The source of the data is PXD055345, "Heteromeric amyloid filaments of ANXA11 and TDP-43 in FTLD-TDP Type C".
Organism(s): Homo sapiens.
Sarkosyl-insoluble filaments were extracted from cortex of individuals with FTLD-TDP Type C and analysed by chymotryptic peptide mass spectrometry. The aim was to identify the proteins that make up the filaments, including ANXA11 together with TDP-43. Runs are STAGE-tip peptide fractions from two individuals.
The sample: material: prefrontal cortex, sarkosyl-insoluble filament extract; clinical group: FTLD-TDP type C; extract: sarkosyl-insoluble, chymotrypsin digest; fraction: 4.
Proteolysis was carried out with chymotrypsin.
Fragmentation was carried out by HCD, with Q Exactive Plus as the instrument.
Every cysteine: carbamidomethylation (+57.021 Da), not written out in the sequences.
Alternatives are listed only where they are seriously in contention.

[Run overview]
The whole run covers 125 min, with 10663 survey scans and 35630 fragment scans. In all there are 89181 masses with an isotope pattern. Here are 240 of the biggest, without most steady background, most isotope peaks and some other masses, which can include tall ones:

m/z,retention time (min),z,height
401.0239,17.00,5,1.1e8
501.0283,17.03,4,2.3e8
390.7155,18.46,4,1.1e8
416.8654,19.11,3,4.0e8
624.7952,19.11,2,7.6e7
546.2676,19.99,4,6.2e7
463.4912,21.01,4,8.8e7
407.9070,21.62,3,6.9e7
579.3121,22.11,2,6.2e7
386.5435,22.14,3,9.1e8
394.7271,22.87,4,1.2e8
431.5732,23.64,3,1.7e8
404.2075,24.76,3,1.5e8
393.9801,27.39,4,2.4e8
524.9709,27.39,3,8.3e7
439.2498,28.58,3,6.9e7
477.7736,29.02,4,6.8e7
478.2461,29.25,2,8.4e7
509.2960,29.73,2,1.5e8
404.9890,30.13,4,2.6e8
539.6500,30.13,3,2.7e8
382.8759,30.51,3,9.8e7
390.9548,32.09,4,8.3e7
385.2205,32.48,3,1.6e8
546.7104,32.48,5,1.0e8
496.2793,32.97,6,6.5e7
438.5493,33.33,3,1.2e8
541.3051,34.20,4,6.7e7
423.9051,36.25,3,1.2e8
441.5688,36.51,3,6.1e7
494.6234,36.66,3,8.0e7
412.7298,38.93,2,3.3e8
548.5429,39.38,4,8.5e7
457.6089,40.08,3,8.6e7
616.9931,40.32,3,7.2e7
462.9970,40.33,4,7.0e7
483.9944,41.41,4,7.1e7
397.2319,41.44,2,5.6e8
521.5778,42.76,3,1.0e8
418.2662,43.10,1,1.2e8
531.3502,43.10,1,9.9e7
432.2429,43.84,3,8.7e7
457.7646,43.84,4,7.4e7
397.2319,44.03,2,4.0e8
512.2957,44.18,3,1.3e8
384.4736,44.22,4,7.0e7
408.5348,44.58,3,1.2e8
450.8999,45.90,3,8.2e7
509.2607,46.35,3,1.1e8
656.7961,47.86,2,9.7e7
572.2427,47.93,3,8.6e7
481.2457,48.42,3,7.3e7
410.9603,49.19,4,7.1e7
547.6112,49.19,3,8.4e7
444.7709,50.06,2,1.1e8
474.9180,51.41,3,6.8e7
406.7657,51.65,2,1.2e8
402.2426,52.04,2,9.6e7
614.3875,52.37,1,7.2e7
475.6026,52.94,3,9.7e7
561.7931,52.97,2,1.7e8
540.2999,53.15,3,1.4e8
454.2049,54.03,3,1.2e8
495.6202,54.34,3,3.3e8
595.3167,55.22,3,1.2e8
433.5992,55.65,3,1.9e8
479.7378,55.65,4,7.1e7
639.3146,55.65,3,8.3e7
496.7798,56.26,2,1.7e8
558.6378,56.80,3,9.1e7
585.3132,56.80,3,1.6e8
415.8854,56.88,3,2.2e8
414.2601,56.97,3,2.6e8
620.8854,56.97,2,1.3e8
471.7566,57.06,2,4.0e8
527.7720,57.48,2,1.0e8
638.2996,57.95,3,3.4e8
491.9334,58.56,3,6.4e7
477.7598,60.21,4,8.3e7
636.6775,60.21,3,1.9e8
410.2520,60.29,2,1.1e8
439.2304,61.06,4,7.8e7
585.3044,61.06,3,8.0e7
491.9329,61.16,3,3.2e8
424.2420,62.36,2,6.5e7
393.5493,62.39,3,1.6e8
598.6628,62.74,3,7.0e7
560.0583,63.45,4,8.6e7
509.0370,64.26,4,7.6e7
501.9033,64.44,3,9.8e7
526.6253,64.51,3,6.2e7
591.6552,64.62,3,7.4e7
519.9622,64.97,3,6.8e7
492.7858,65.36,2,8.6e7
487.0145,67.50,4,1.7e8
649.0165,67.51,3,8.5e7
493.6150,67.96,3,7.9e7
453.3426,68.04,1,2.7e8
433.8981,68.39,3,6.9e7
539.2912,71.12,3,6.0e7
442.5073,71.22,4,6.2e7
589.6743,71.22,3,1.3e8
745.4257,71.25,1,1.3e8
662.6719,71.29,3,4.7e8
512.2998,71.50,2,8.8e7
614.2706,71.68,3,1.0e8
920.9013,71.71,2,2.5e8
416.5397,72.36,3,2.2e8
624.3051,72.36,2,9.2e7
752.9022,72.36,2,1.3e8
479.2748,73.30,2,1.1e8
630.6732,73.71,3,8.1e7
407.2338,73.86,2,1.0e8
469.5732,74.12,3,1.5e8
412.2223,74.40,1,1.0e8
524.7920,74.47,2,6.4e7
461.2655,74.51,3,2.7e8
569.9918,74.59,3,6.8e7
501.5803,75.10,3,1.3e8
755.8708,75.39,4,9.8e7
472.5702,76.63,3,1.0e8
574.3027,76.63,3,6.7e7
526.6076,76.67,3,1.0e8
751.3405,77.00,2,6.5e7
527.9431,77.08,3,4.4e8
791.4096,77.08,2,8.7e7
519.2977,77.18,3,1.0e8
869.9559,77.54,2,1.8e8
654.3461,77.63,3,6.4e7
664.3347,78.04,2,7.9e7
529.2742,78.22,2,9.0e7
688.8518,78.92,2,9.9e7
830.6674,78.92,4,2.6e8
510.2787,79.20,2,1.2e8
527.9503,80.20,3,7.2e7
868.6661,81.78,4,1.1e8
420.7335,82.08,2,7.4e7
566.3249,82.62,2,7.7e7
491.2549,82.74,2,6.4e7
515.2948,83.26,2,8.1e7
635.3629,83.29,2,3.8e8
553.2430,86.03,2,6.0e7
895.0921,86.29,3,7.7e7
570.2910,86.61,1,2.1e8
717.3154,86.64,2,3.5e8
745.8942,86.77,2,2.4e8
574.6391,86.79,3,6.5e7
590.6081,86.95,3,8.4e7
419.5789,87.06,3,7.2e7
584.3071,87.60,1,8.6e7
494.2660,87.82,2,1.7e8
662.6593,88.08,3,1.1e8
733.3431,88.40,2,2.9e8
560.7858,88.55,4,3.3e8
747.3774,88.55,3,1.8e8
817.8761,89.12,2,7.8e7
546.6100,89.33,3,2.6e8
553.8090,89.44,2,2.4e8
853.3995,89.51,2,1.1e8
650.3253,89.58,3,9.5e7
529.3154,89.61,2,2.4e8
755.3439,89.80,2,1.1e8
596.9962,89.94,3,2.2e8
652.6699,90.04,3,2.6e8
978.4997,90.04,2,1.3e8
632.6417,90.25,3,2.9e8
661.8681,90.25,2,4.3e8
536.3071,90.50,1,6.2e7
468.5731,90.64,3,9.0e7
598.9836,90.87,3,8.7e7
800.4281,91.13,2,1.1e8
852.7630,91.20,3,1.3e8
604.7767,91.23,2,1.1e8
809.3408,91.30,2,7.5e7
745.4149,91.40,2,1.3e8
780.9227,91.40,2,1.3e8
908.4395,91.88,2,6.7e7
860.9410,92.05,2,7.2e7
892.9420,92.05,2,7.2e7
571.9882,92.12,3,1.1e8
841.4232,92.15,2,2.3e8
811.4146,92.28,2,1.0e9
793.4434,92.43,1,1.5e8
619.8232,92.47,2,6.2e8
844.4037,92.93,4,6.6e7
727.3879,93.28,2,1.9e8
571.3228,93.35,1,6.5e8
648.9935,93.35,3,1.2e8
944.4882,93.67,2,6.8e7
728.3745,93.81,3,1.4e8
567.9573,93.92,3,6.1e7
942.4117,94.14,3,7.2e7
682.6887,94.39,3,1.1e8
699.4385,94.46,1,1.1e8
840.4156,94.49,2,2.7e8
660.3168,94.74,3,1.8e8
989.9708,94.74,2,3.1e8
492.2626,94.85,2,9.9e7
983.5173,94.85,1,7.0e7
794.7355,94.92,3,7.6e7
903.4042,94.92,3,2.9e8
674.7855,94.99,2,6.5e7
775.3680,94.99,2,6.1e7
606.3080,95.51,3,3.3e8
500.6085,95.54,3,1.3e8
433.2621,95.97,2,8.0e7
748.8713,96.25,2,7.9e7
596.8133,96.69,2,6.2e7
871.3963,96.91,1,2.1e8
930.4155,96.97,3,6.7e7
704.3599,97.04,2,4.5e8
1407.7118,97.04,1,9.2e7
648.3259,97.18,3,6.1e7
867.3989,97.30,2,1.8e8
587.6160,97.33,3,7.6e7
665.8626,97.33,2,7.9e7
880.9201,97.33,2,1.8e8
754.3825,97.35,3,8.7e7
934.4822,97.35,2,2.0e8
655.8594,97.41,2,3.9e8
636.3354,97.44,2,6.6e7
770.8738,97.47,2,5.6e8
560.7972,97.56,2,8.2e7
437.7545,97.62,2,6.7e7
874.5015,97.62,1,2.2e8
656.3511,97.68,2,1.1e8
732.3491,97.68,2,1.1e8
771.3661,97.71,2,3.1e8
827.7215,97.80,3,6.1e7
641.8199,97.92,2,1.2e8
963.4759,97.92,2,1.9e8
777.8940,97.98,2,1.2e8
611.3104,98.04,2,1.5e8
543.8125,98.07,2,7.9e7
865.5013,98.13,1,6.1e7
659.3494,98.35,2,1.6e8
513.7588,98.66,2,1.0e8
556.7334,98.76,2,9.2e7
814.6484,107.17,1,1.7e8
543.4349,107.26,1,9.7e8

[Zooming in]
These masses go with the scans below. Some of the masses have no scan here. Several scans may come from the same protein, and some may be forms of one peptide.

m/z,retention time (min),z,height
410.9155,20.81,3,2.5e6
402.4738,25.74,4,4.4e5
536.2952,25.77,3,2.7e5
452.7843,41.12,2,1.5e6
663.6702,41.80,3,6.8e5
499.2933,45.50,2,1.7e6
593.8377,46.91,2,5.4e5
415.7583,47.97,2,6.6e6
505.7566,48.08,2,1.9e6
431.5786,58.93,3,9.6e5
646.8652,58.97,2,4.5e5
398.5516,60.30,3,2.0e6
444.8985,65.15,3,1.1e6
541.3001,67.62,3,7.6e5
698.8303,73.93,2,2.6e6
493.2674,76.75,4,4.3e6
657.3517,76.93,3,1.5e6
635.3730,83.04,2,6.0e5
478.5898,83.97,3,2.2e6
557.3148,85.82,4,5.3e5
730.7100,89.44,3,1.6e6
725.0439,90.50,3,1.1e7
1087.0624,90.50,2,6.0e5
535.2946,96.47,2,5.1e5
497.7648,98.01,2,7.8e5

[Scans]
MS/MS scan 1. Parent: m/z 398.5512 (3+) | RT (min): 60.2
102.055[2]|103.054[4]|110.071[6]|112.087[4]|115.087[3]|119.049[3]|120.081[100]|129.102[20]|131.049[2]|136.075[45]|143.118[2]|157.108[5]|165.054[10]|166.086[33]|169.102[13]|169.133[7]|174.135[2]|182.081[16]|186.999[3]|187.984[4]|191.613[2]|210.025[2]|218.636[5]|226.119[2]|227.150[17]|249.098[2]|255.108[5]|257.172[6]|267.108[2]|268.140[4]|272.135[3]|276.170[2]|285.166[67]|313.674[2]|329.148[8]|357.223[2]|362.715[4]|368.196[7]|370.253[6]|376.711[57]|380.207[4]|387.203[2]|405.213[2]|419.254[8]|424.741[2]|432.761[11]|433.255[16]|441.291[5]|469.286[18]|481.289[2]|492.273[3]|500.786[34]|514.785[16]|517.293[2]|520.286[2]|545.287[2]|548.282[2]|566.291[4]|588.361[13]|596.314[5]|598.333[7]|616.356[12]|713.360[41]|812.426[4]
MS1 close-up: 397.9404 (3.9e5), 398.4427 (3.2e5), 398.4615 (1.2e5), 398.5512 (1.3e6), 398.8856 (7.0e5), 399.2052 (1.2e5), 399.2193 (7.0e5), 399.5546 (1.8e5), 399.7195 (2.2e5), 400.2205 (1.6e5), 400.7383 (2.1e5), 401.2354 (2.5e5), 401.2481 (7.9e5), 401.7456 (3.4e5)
What each peak is:
112.087  imm(R-NH3)
120.081  imm(F)
136.075  imm(Y)
166.086  y1
191.613  b3++
226.119  internal QP
257.172  a2
268.140  b2-NH3
272.135  internal DR
285.166  b2
329.148  y2
368.196  b6-NH3++
376.711  b6++
424.741  b7-NH3++
433.255  b7++
481.289  b4
514.785  b8++
548.282  internal DRIY
596.314  b5
598.333  y4
713.360  y5
812.426  y6
Matches:
#1 RQPVDRIYF (prob. 99%)

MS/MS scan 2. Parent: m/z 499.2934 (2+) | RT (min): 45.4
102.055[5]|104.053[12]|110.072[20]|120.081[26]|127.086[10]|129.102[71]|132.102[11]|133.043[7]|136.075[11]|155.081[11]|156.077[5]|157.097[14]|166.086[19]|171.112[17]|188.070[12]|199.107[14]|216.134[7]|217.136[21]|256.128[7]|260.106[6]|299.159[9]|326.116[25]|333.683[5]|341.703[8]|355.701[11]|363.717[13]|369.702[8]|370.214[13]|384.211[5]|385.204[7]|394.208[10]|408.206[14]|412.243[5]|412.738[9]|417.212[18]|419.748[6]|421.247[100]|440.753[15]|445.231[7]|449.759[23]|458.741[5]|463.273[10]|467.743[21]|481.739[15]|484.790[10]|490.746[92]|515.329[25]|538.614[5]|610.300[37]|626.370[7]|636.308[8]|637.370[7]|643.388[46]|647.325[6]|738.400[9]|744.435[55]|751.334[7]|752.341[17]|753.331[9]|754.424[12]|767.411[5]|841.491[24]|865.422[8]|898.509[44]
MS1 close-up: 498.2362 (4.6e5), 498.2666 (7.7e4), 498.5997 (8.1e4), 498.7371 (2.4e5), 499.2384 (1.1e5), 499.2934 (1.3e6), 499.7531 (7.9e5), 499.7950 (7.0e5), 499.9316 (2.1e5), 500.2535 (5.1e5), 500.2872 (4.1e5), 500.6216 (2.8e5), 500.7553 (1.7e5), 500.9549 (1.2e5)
What each peak is:
127.086  internal GP-CO
129.102  a2
132.102  y1
155.081  internal GP
157.097  b2
171.112  internal PT-CO
199.107  internal PT
256.128  internal GPT
363.717  y6-H2O++
412.243  y7-H2O++
412.738  y7-NH3++
421.247  y7++
440.753  y8-H2O++
449.759  y8++
515.329  y4
643.388  y5
744.435  y6
841.491  y7
898.509  y8
Matches:
#1 VGPTQNRIL (prob. 99%)

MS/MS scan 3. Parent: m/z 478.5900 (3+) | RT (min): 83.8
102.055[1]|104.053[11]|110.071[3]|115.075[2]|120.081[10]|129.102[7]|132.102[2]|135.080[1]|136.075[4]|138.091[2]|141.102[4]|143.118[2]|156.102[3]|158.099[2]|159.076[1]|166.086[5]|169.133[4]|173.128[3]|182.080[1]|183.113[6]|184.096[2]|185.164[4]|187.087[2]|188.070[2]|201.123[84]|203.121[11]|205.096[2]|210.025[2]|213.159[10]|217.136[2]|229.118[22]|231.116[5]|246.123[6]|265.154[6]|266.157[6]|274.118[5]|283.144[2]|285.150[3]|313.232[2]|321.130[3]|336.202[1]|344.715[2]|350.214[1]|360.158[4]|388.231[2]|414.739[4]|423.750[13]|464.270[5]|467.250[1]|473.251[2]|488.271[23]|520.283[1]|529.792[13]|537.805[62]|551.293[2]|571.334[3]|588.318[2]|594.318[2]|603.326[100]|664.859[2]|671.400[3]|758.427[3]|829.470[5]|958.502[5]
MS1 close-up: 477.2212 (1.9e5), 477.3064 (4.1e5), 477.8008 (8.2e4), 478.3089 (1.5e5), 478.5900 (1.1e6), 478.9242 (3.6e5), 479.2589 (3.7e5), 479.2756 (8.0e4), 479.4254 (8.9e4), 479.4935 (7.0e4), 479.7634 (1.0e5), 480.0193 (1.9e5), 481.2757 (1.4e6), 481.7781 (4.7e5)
What each peak is:
102.055  imm(E)
104.053  imm(M)
120.081  imm(F)
159.076  internal AS
166.086  y1
201.123  a2
203.121  internal MV-CO
229.118  b2
231.116  internal MV
336.202  y5-NH3++
344.715  y5++
360.158  b3
388.231  y6++
423.750  y7++
488.271  y8++
537.805  y9++
594.318  y10-H2O++
603.326  y10++
671.400  y5-NH3
758.427  y6-NH3
829.470  y7-NH3
958.502  y8-NH3
Matches:
#1 DLMVEASPRRIF (prob. 60%)
#2 DLMVEATPRRVF (prob. 35%)
More than one sequence is compatible with the scan.

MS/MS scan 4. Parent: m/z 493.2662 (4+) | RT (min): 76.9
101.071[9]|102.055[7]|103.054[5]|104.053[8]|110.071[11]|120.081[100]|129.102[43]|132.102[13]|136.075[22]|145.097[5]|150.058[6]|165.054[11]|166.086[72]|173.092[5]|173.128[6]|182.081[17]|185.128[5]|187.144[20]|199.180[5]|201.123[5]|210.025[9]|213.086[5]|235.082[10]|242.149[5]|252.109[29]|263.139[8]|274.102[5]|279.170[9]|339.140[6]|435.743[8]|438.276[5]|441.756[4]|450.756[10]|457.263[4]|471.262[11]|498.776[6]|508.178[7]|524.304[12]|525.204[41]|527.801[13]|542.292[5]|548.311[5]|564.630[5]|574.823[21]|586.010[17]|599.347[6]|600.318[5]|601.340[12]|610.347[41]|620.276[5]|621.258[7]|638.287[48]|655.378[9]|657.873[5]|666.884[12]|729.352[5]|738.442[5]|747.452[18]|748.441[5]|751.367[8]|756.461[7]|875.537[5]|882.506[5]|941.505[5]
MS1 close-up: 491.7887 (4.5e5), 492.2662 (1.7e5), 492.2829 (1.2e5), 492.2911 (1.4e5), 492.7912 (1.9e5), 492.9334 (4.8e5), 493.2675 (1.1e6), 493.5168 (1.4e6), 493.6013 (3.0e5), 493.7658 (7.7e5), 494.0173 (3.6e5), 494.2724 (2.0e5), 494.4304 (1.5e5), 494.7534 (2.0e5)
What each peak is:
102.055  imm(E)
110.071  imm(H)
120.081  imm(F)
145.097  internal AT-CO
166.086  y1
173.092  internal AT
185.128  internal LA
235.082  b2-NH3
252.109  b2
274.102  internal SGE
279.170  y2
339.140  b3
438.276  y8++
508.178  b5-NH3
524.304  y10++
525.204  b5
564.630  b17+++
574.823  y11++
601.340  y12-H2O++
610.347  y12++
620.276  b6-H2O
621.258  b6-NH3
638.287  b6
657.873  y13-H2O++
666.884  y13++
747.452  y7
751.367  b7
875.537  y8
Matches:
#1 NHSGELLATGDKGGRVVIF (prob. 99%)

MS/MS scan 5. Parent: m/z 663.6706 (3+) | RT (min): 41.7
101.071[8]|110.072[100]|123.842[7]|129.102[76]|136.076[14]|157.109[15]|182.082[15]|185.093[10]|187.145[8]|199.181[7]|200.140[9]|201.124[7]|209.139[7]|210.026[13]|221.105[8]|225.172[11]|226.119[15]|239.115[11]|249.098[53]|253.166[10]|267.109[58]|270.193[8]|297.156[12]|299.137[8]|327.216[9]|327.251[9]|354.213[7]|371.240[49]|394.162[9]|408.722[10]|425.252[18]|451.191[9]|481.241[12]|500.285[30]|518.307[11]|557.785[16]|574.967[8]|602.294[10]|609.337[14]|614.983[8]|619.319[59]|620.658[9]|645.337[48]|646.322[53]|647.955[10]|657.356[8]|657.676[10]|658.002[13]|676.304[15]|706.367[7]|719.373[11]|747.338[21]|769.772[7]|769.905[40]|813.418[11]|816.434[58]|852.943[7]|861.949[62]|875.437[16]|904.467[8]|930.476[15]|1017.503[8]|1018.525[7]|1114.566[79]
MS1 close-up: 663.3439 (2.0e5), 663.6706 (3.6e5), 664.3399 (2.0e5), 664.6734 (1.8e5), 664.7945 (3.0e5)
What each peak is:
101.071  imm(Q)
110.072  imm(H)
185.093  internal PS
200.140  internal AK
226.119  internal PQ
239.115  a2
249.098  b2-H2O
267.109  b2
297.156  internal PQA
299.137  internal PSN
408.722  y7++
425.252  internal PQAK
451.191  b4
481.241  internal PSPQA
518.307  y4
557.785  y10++
574.967  y16+++
609.337  internal PSPQAK
620.658  y17+++
657.356  y12++
658.002  precursor-NH3+++
676.304  b6
719.373  y6
747.338  b7
769.905  y14++
813.418  y15++
816.434  y7
852.943  y16-H2O++
861.949  y16++
875.437  b8
930.476  y8
1017.503  y9
1114.566  y10
Matches:
#1 [Acetyl]-SHPSPQAKPSNPSNPRVF (prob. 99%)

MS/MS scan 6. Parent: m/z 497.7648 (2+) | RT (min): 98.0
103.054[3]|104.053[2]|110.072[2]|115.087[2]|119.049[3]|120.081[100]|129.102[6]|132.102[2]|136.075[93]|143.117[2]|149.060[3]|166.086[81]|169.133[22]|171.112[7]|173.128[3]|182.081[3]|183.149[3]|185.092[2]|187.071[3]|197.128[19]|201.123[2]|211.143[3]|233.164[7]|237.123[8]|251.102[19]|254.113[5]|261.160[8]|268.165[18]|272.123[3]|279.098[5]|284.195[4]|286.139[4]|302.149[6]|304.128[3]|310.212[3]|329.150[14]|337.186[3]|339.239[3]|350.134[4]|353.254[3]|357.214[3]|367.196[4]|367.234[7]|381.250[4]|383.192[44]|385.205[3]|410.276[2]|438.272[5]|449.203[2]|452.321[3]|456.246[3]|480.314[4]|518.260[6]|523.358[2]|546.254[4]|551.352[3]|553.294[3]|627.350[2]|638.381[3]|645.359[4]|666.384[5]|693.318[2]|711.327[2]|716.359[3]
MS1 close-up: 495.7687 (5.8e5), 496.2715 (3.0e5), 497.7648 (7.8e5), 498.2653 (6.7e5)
What each peak is:
120.081  imm(F)
136.075  imm(Y)
143.117  a2
166.086  y1
169.133  internal PV-CO
171.112  b2
183.149  internal LP-CO
187.071  internal AD
197.128  internal PV
211.143  internal LP
251.102  internal DY-CO
268.165  internal GLP
279.098  internal DY
284.195  b3
286.139  internal VAD
310.212  internal LPV
329.150  y2
350.134  internal ADY
353.254  a4
367.234  internal GLPV
381.250  b4
383.192  internal PVAD
449.203  internal VADY
452.321  a5
480.314  b5
523.358  a6
546.254  internal PVADY
551.352  b6
638.381  a7
666.384  b7
693.318  y6-H2O
711.327  y6
Matches:
#1 LGLPVADYF (prob. 99%)

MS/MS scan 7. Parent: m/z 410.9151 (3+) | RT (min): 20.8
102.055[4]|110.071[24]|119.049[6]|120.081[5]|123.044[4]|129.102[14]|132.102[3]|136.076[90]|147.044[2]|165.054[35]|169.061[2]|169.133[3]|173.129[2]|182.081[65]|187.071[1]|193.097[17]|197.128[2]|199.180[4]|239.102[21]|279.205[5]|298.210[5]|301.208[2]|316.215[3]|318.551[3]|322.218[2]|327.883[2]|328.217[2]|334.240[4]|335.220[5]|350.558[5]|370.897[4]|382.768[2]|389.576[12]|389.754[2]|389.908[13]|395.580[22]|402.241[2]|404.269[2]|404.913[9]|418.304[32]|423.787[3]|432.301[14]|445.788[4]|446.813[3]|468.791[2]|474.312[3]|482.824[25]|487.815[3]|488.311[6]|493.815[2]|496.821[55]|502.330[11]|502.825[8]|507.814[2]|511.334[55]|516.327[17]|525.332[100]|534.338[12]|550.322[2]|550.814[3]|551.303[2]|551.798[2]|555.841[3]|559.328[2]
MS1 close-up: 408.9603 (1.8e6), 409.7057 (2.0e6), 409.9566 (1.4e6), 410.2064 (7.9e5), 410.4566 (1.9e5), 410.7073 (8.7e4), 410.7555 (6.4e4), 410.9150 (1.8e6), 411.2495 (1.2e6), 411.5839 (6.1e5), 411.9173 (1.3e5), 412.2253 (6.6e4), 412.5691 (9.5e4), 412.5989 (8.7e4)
What each peak is:
102.055  imm(E)
136.076  imm(Y)
169.061  internal EG-H2O
169.133  internal PV-CO
182.081  y1
187.071  internal EG
197.128  internal PV
199.180  a2
239.102  y2
334.240  b5++
382.768  b6++
404.913  precursor-H2O+++
423.787  b7-NH3++
432.301  b7++
487.815  b8-H2O++
488.311  b8-NH3++
496.821  b8++
516.327  b9-H2O++
525.332  b9++
550.322  y9-H2O++
550.814  y9-NH3++
559.328  y9++
Matches:
#1 ILRRKPVEGY (prob. 95%)

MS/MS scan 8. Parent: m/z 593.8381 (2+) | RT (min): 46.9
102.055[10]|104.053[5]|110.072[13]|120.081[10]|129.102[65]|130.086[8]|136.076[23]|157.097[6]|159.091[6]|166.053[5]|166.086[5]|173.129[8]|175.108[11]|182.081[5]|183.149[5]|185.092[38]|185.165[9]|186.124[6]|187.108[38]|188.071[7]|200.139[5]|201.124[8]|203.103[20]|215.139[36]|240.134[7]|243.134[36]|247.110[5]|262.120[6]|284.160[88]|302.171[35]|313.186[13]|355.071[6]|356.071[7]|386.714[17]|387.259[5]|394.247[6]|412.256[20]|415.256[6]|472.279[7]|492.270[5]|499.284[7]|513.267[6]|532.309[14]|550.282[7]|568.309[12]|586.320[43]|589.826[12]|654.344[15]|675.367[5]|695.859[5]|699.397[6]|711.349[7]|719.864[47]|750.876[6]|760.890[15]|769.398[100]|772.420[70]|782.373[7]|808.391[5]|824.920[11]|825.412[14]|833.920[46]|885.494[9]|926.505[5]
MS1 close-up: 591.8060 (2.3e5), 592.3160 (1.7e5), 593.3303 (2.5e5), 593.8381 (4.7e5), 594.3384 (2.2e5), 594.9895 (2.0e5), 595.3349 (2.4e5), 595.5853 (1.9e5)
What each peak is:
175.108  a2
185.092  b2-H2O
187.108  y2
203.103  b2
284.160  b3-H2O
302.171  b3
313.186  internal PSK
386.714  y8++
387.259  a4
412.256  internal PSKV
415.256  b4
492.270  b10-NH3++
499.284  internal PSKVS
586.320  internal PSKVSS
675.367  y7
772.420  y8
Matches:
#1 TTVIPSKVSSPA (prob. 90%)

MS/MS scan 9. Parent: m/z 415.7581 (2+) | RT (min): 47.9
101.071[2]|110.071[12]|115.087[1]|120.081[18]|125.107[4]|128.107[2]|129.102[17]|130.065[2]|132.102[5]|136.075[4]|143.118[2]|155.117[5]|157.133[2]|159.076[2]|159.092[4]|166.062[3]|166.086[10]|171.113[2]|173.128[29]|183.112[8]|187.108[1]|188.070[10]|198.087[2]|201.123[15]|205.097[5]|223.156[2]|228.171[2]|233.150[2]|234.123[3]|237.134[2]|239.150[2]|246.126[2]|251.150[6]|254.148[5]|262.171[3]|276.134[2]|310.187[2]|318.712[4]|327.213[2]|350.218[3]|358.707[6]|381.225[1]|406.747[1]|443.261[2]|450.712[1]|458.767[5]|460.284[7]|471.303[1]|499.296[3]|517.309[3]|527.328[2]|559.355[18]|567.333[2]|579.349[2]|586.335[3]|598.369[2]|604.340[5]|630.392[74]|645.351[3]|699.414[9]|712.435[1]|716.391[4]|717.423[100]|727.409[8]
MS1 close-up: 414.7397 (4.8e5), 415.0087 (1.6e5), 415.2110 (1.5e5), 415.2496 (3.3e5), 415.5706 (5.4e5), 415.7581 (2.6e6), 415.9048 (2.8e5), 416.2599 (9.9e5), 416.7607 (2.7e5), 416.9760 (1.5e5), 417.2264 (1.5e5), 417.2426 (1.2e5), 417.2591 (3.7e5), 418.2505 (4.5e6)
What each peak is:
132.102  y1
143.118  internal AV-CO
159.076  internal SA
171.113  internal AV
173.128  a2
183.112  b2-H2O
201.123  b2
233.150  y2
254.148  b3-H2O
327.213  internal AVR
443.261  y4-NH3
460.284  y4
527.328  b5
559.355  y5
598.369  b6
630.392  y6
699.414  b7
717.423  y7
Matches:
#1 LSAVRATL (prob. 99%)

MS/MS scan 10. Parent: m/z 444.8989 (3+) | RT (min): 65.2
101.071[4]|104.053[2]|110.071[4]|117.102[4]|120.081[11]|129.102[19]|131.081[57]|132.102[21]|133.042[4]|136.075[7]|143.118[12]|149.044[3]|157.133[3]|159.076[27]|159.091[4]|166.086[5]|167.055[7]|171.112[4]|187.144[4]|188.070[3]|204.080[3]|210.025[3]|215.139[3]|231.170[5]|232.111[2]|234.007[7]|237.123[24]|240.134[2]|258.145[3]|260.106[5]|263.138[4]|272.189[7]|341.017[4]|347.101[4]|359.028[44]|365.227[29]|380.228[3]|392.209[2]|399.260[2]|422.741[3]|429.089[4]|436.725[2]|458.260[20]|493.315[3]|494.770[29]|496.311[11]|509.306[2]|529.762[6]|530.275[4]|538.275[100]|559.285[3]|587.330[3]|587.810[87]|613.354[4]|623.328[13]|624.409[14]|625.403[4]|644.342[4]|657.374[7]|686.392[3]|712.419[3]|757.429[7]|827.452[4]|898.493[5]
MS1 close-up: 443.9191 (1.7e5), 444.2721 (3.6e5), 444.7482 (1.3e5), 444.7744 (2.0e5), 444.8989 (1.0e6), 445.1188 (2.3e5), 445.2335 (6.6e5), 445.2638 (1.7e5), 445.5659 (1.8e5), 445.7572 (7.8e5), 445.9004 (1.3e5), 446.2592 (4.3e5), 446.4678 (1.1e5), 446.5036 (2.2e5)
What each peak is:
131.081  a2
133.042  imm(C(cam))
143.118  internal AV-CO
159.076  b2
159.091  imm(W)
171.112  internal AV
232.111  internal VC-CO
240.134  b3-H2O
258.145  b3
260.106  internal VC
347.101  internal CAD
365.227  y5++
392.209  y9+++
422.741  y6++
458.260  y7++
529.762  y8-NH3++
538.275  y8++
587.810  y9++
613.354  y4-NH3
623.328  y10++
712.419  y5-NH3
827.452  y6-NH3
898.493  y7-NH3
Matches:
#1 SAVCADVIRRW (prob. 99%)

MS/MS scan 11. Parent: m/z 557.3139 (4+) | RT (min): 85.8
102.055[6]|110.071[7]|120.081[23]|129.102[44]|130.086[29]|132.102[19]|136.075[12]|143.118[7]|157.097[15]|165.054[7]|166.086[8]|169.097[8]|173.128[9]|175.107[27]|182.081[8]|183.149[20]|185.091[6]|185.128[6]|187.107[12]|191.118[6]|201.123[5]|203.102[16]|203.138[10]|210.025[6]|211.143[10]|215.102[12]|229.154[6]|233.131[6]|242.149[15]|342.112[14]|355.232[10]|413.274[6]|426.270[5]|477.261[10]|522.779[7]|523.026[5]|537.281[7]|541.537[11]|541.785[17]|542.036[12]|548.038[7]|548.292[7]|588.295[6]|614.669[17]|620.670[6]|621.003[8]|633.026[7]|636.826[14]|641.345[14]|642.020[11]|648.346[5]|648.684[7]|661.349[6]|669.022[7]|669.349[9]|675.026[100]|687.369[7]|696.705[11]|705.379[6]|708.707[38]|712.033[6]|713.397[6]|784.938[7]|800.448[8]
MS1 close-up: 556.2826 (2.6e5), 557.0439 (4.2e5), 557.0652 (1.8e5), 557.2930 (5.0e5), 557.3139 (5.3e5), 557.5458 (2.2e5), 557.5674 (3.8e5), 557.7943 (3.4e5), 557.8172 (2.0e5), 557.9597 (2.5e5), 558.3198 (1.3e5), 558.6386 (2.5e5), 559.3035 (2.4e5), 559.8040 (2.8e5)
What each peak is:
102.055  imm(E)
132.102  y1
185.128  y2-H2O
187.107  a2
203.138  y2
215.102  b2
413.274  y4
588.295  b6
669.349  b7-H2O
687.369  b7
705.379  y13-NH3++
800.448  b8
Matches:
#1 VDSSKAVIETADRAKLQ[Deamidated]PIAL (prob. 55%)
#2 VDSSKAVIETADRAKLQPIAL via the M+1 peak (prob. 35%)
Either deamidation, or the instrument picked a heavier isotope.

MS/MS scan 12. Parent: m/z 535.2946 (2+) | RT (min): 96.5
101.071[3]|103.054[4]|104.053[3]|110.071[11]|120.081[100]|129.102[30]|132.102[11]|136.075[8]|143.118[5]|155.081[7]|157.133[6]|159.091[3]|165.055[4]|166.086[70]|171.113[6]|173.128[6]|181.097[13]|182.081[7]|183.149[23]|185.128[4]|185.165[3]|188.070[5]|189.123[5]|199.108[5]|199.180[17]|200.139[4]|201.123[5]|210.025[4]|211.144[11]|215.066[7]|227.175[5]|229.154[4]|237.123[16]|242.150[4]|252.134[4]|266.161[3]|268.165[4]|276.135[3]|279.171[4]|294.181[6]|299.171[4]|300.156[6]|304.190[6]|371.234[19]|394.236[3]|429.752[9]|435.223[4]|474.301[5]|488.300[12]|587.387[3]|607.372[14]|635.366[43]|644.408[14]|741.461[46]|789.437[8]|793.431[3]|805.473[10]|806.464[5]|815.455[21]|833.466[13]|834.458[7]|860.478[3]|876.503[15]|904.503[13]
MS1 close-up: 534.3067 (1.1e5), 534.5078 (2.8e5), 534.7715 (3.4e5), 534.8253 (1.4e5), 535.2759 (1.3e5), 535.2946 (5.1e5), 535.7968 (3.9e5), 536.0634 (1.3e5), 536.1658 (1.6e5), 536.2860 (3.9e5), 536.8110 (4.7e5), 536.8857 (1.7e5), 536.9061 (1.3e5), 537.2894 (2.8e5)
What each peak is:
120.081  imm(F)
166.086  y1
237.123  y2
435.223  y4
488.300  b4
607.372  a5
635.366  b5
805.473  a7
815.455  b7-H2O
833.466  b7
876.503  a8
904.503  b8
Matches:
#1 ARIFFPTAF (prob. 99%)

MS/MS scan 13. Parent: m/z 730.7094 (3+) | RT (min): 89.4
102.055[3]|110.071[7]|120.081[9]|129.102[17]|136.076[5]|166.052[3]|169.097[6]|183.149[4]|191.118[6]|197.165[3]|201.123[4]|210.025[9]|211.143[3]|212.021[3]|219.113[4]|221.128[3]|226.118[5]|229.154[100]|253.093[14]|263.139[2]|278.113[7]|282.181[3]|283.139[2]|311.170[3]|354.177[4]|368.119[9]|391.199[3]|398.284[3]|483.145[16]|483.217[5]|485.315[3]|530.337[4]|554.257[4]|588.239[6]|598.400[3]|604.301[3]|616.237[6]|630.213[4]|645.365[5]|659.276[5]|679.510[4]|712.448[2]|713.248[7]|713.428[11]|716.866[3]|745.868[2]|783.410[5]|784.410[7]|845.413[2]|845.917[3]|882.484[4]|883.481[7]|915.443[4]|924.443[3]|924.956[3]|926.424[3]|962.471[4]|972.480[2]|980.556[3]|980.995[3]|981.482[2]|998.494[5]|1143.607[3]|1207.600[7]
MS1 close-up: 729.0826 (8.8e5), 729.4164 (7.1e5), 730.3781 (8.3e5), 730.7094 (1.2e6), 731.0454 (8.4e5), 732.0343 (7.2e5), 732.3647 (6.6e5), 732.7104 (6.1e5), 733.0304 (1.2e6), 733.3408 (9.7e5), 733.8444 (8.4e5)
What each peak is:
102.055  imm(E)
129.102  b2++
136.076  imm(Y)
211.143  y2-H2O
229.154  y2
282.181  internal PAL
283.139  internal PQG
354.177  internal PQGA
483.217  internal PQGAE
554.257  internal PQGAEA
604.301  b10++
716.866  b12++
845.413  b15++
845.917  b15++ 13C
915.443  b17-H2O++
924.443  b17++
926.424  b7
972.480  b18-NH3++
980.995  b18++
1143.607  b10-CH4SO
1207.600  b10
Matches:
#1 KKM[Oxidation]TEEYPALPQGAEASLPL via the M+1 peak (prob. 90%)

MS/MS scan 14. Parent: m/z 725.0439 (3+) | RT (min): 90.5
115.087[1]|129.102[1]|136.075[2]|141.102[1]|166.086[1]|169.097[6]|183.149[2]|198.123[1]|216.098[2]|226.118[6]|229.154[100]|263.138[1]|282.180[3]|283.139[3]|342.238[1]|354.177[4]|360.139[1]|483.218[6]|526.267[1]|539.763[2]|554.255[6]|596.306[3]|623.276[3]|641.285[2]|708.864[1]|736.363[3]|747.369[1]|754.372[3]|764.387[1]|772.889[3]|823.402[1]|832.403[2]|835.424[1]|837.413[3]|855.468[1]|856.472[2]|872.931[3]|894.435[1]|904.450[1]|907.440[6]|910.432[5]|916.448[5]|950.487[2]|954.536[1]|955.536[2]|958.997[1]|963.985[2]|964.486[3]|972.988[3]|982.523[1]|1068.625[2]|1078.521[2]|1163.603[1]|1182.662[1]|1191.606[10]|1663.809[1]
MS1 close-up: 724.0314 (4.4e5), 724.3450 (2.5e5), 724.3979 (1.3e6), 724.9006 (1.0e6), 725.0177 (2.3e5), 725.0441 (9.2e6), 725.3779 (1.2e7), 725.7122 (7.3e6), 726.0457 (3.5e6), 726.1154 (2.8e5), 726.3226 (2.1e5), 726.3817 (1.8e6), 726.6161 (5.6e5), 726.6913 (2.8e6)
What each peak is:
129.102  b2++
136.075  imm(Y)
141.102  internal PA-CO
169.097  internal PA
198.123  internal PQ-CO
226.118  internal PQ
229.154  y2
282.180  internal PAL
283.139  internal PQG
342.238  y3
354.177  internal PQGA
360.139  internal TEE
483.218  internal PQGAE
539.763  b9++
554.255  internal PQGAEA
596.306  b10++
708.864  b12++
747.369  b6
772.889  b14++
837.413  b15++
872.931  b16++
907.440  b17-H2O++
910.432  b7
916.448  b17++
963.985  b18-H2O++
964.486  b18-H2O++ 13C
972.988  b18++
982.523  y10
1078.521  b9
1163.603  a10
1191.606  b10
Matches:
#1 KKMTEEYPALPQGAEASLPL (prob. 99%)

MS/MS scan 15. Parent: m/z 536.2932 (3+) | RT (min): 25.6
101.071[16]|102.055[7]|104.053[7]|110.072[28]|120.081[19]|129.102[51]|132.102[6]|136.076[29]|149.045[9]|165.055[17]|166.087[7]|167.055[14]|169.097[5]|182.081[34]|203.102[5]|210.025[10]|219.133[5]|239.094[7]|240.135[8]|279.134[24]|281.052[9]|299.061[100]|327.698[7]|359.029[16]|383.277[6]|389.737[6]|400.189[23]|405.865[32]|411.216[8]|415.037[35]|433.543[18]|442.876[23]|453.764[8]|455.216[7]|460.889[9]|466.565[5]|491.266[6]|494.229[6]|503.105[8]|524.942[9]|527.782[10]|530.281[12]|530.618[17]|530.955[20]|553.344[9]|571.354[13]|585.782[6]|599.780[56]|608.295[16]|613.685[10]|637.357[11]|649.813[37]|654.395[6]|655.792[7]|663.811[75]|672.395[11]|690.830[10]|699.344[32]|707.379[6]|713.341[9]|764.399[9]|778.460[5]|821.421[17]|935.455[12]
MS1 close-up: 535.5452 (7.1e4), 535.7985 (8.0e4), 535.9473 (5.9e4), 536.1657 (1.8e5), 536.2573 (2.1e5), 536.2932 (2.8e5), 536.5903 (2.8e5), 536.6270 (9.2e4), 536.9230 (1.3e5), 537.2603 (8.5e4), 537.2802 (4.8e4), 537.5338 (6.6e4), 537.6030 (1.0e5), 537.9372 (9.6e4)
What each peak is:
101.071  imm(Q)
102.055  imm(E)
120.081  imm(F)
166.087  y1
327.698  b6-H2O++
383.277  b3
411.216  y7++
530.281  precursor-H2O+++
530.618  precursor-NH3+++
530.955  precursor-NH3+++ 13C
553.344  b5-H2O
571.354  b5
654.395  b6-H2O
672.395  b6
707.379  y5
764.399  y6
821.421  y7
935.455  y8
Matches:
#1 RIISTTNGGQERKF (prob. 90%)

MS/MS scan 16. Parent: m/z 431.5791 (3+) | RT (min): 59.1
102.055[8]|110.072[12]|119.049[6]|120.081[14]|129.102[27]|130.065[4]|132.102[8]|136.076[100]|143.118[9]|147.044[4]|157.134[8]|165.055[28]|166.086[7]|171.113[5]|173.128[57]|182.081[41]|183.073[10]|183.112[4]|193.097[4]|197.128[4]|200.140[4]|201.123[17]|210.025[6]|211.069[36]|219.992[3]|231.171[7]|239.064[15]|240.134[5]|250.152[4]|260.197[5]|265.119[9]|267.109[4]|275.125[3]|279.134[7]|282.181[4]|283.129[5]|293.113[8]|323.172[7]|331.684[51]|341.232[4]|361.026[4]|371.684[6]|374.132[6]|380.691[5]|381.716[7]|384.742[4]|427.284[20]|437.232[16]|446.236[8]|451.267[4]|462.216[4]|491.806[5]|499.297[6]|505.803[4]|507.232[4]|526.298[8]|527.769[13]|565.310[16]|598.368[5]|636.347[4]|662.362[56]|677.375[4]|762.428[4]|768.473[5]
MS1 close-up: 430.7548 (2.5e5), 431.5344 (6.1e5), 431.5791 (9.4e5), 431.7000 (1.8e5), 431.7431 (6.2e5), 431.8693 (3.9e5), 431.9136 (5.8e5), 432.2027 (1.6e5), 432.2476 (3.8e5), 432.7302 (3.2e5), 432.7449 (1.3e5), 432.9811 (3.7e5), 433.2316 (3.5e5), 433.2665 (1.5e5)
What each peak is:
102.055  imm(E)
136.076  imm(Y)
182.081  y1
265.119  y2-H2O
283.129  y2
341.232  b3
384.742  b7++
505.803  b9++
598.368  b5
768.473  b7
Matches:
#1 RLAKELGLETY (prob. 99%)

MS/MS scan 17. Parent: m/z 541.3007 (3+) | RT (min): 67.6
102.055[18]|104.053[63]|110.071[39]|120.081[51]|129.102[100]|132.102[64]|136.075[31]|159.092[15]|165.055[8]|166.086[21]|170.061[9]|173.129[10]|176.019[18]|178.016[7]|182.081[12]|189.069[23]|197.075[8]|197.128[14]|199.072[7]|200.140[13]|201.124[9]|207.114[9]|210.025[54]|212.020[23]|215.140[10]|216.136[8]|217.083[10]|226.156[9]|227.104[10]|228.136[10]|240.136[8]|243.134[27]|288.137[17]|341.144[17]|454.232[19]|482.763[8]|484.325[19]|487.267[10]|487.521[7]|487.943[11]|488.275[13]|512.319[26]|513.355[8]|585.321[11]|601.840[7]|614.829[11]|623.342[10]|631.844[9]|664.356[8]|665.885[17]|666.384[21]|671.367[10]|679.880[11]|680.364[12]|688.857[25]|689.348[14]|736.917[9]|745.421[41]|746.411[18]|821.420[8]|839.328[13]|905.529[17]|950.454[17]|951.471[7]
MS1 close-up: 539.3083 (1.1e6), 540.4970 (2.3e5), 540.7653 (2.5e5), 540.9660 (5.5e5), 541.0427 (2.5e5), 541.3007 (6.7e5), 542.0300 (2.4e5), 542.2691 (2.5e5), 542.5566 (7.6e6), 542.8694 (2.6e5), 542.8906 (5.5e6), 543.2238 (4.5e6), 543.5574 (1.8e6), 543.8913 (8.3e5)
What each peak is: no assignments
Matches: no confident match

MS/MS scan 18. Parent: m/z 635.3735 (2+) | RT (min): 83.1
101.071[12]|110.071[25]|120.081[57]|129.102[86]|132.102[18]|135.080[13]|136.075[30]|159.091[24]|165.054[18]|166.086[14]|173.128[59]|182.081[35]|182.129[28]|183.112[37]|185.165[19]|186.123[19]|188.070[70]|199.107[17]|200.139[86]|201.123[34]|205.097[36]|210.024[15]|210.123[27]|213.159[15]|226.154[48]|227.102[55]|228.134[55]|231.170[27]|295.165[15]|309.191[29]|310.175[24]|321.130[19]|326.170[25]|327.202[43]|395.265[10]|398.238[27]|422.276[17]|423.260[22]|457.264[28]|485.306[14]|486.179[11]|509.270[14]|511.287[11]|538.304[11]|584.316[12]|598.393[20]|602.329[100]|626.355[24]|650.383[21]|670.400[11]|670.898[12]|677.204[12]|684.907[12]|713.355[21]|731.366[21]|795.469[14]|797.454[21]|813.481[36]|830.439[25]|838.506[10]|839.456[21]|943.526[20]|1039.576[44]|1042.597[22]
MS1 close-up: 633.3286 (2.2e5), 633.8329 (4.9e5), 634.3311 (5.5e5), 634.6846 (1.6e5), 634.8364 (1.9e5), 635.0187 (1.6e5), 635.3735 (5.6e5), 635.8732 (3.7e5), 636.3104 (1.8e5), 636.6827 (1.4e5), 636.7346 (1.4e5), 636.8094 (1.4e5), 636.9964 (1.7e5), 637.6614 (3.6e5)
What each peak is:
132.102  y1
173.128  a2
183.112  b2-H2O
201.123  b2
213.159  y2-H2O
231.170  y2
326.170  internal PEV
398.238  b8-H2O++
457.264  y4
485.306  b5
511.287  b10-H2O++
598.393  b6
795.469  b8-H2O
813.481  b8
1039.576  b10
Matches:
#1 SLGKVINTPEVL (prob. 85%)
#2 SLGKIVNTPEVI (prob. 10%)
More than one sequence is compatible with the scan.
Likely co-fragmented peptide: QVVLVEPKTAW (2+), giving y1 205.097, b2 228.134, b3 327.202, y5 602.329, y6 731.366, y7 830.439, y8 943.526, y9 1042.597

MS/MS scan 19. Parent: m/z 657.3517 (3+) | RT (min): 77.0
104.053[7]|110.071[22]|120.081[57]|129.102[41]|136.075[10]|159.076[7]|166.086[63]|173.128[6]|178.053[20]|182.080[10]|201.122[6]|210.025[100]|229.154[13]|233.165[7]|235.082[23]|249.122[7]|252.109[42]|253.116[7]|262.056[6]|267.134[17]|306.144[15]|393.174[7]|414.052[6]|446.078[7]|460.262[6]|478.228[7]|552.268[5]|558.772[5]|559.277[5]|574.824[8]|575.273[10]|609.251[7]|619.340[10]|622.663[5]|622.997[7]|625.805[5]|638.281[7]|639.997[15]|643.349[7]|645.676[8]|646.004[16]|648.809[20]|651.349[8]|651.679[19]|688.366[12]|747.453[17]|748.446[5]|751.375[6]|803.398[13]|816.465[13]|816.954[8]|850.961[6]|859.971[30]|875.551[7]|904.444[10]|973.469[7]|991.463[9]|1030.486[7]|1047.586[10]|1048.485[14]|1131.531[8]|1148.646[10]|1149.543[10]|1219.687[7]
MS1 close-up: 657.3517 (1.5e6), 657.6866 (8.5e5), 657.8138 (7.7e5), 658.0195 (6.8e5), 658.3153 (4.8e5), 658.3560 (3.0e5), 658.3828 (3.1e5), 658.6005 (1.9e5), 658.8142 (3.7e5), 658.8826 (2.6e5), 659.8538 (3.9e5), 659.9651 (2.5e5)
Same neutral mass as scan 4, at another charge and at about the same time. Shared peaks include that scan's b2, b6, b7, y1, y7, y8 and y11++.
What each peak is:
110.071  imm(H)
120.081  imm(F)
166.086  y1
235.082  b2-NH3
252.109  b2
574.824  y11++
619.340  y18+++
638.281  b6
651.349  precursor-H2O+++
651.679  precursor-NH3+++
747.453  y7
751.375  b7
816.465  y16++
850.961  y17-H2O++
859.971  y17++
875.551  y8
1047.586  y10
1148.646  y11
1219.687  y12
Matches:
#1 NHSGELLATGDKGGRVVIF (prob. 99%)

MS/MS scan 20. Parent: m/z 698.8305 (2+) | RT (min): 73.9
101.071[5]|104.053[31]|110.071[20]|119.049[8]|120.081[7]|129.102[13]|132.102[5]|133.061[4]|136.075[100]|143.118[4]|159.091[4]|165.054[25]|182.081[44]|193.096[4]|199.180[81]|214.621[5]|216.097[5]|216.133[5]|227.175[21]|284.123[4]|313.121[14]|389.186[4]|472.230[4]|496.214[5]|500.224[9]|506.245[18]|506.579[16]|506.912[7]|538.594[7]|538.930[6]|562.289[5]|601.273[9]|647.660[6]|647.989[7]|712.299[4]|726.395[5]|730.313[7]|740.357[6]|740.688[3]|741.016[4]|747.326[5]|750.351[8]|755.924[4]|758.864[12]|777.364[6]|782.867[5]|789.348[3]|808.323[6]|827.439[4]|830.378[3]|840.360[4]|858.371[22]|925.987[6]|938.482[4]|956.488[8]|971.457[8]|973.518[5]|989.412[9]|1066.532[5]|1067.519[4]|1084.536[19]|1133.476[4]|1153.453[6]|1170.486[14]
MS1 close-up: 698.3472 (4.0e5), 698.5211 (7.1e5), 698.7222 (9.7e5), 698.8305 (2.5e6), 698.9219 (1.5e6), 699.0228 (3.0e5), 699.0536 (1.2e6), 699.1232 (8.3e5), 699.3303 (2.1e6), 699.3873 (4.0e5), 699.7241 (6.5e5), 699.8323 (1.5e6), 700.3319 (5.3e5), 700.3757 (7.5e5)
What each peak is:
101.071  imm(Q)
104.053  imm(M)
110.071  imm(H)
120.081  imm(F)
136.075  imm(Y)
182.081  y1
199.180  a2
216.097  internal TN
227.175  b2
313.121  y2
496.214  internal HTEQ
500.224  internal TNFH
726.395  b6
808.323  y6
827.439  b7
956.488  b8
1066.532  b9-H2O
1067.519  b9-NH3
1084.536  b9
1153.453  y9-NH3
1170.486  y9
Matches:
#1 LITNFHTEQMY (prob. 99%)

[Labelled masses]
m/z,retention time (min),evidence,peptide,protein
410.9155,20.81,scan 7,ILRRKPVEGY,ARPC4
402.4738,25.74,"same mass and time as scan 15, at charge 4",RIISTTNGGQERKF,MAOB
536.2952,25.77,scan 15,RIISTTNGGQERKF,MAOB
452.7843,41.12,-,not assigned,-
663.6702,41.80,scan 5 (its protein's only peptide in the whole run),[Acetyl]-SHPSPQAKPSNPSNPRVF,PPID (rests on one peptide)
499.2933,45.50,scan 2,VGPTQNRIL,MAOB (or a close relative)
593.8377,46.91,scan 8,TTVIPSKVSSPA,VXN
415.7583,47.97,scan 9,LSAVRATL,ARPC4
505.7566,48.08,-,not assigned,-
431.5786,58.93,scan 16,RLAKELGLETY,MAOB
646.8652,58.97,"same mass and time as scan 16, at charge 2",RLAKELGLETY,MAOB
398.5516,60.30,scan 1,RQPVDRIYF,MAOB
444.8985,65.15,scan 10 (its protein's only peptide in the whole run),SAVCADVIRRW,EIF2B5 (rests on one peptide)
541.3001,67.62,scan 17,not assigned,-
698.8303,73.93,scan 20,LITNFHTEQMY,ARPC4
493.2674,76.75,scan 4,NHSGELLATGDKGGRVVIF,PPP2R2A
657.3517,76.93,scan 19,NHSGELLATGDKGGRVVIF,PPP2R2A
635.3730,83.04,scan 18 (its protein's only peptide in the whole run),SLGKVINTPEVL,EHD4 (rests on one peptide)
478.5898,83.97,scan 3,DLMVEASPRRIF (uncertain),"PPP2R2A (or a close relative), if the peptide is right"
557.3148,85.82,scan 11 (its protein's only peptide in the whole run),VDSSKAVIETADRAKLQ[Deamidated]PIAL (uncertain),PPID (rests on one peptide)
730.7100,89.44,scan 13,KKM[Oxidation]TEEYPALPQGAEASLPL via the M+1 peak,VXN
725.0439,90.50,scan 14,KKMTEEYPALPQGAEASLPL,VXN
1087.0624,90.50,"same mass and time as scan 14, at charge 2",KKMTEEYPALPQGAEASLPL,VXN
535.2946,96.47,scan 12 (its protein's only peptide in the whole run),ARIFFPTAF,GABRG2 (rests on one peptide)
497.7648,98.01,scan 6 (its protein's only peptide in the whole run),LGLPVADYF,ERI3 (rests on one peptide)

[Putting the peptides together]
- Scans 1, 2, 15 and 16: 4 peptides of Amine oxidase [flavin-containing] B (MAOB, P27338). These scans cover residues 61-80, 197-210 and 415-423 of its 520 residues. 1 of the peptides could also come from a close relative.
- Scans 5 and 11: 2 peptides of Peptidyl-prolyl cis-trans isomerase D (PPID, Q08752). These scans cover residues 2-19 and 253-273 of its 370 residues.
- Scans 7, 9 and 20: 3 peptides of Actin-related protein 2/3 complex subunit 4 (ARPC4, P59998). These scans cover residues 9-16, 103-112 and 117-127 of its 168 residues.
- Scans 8, 13 and 14: 2 peptides of Vexin (VXN, Q8TAG6). These scans cover residues 17-28 and 152-171 of its 207 residues.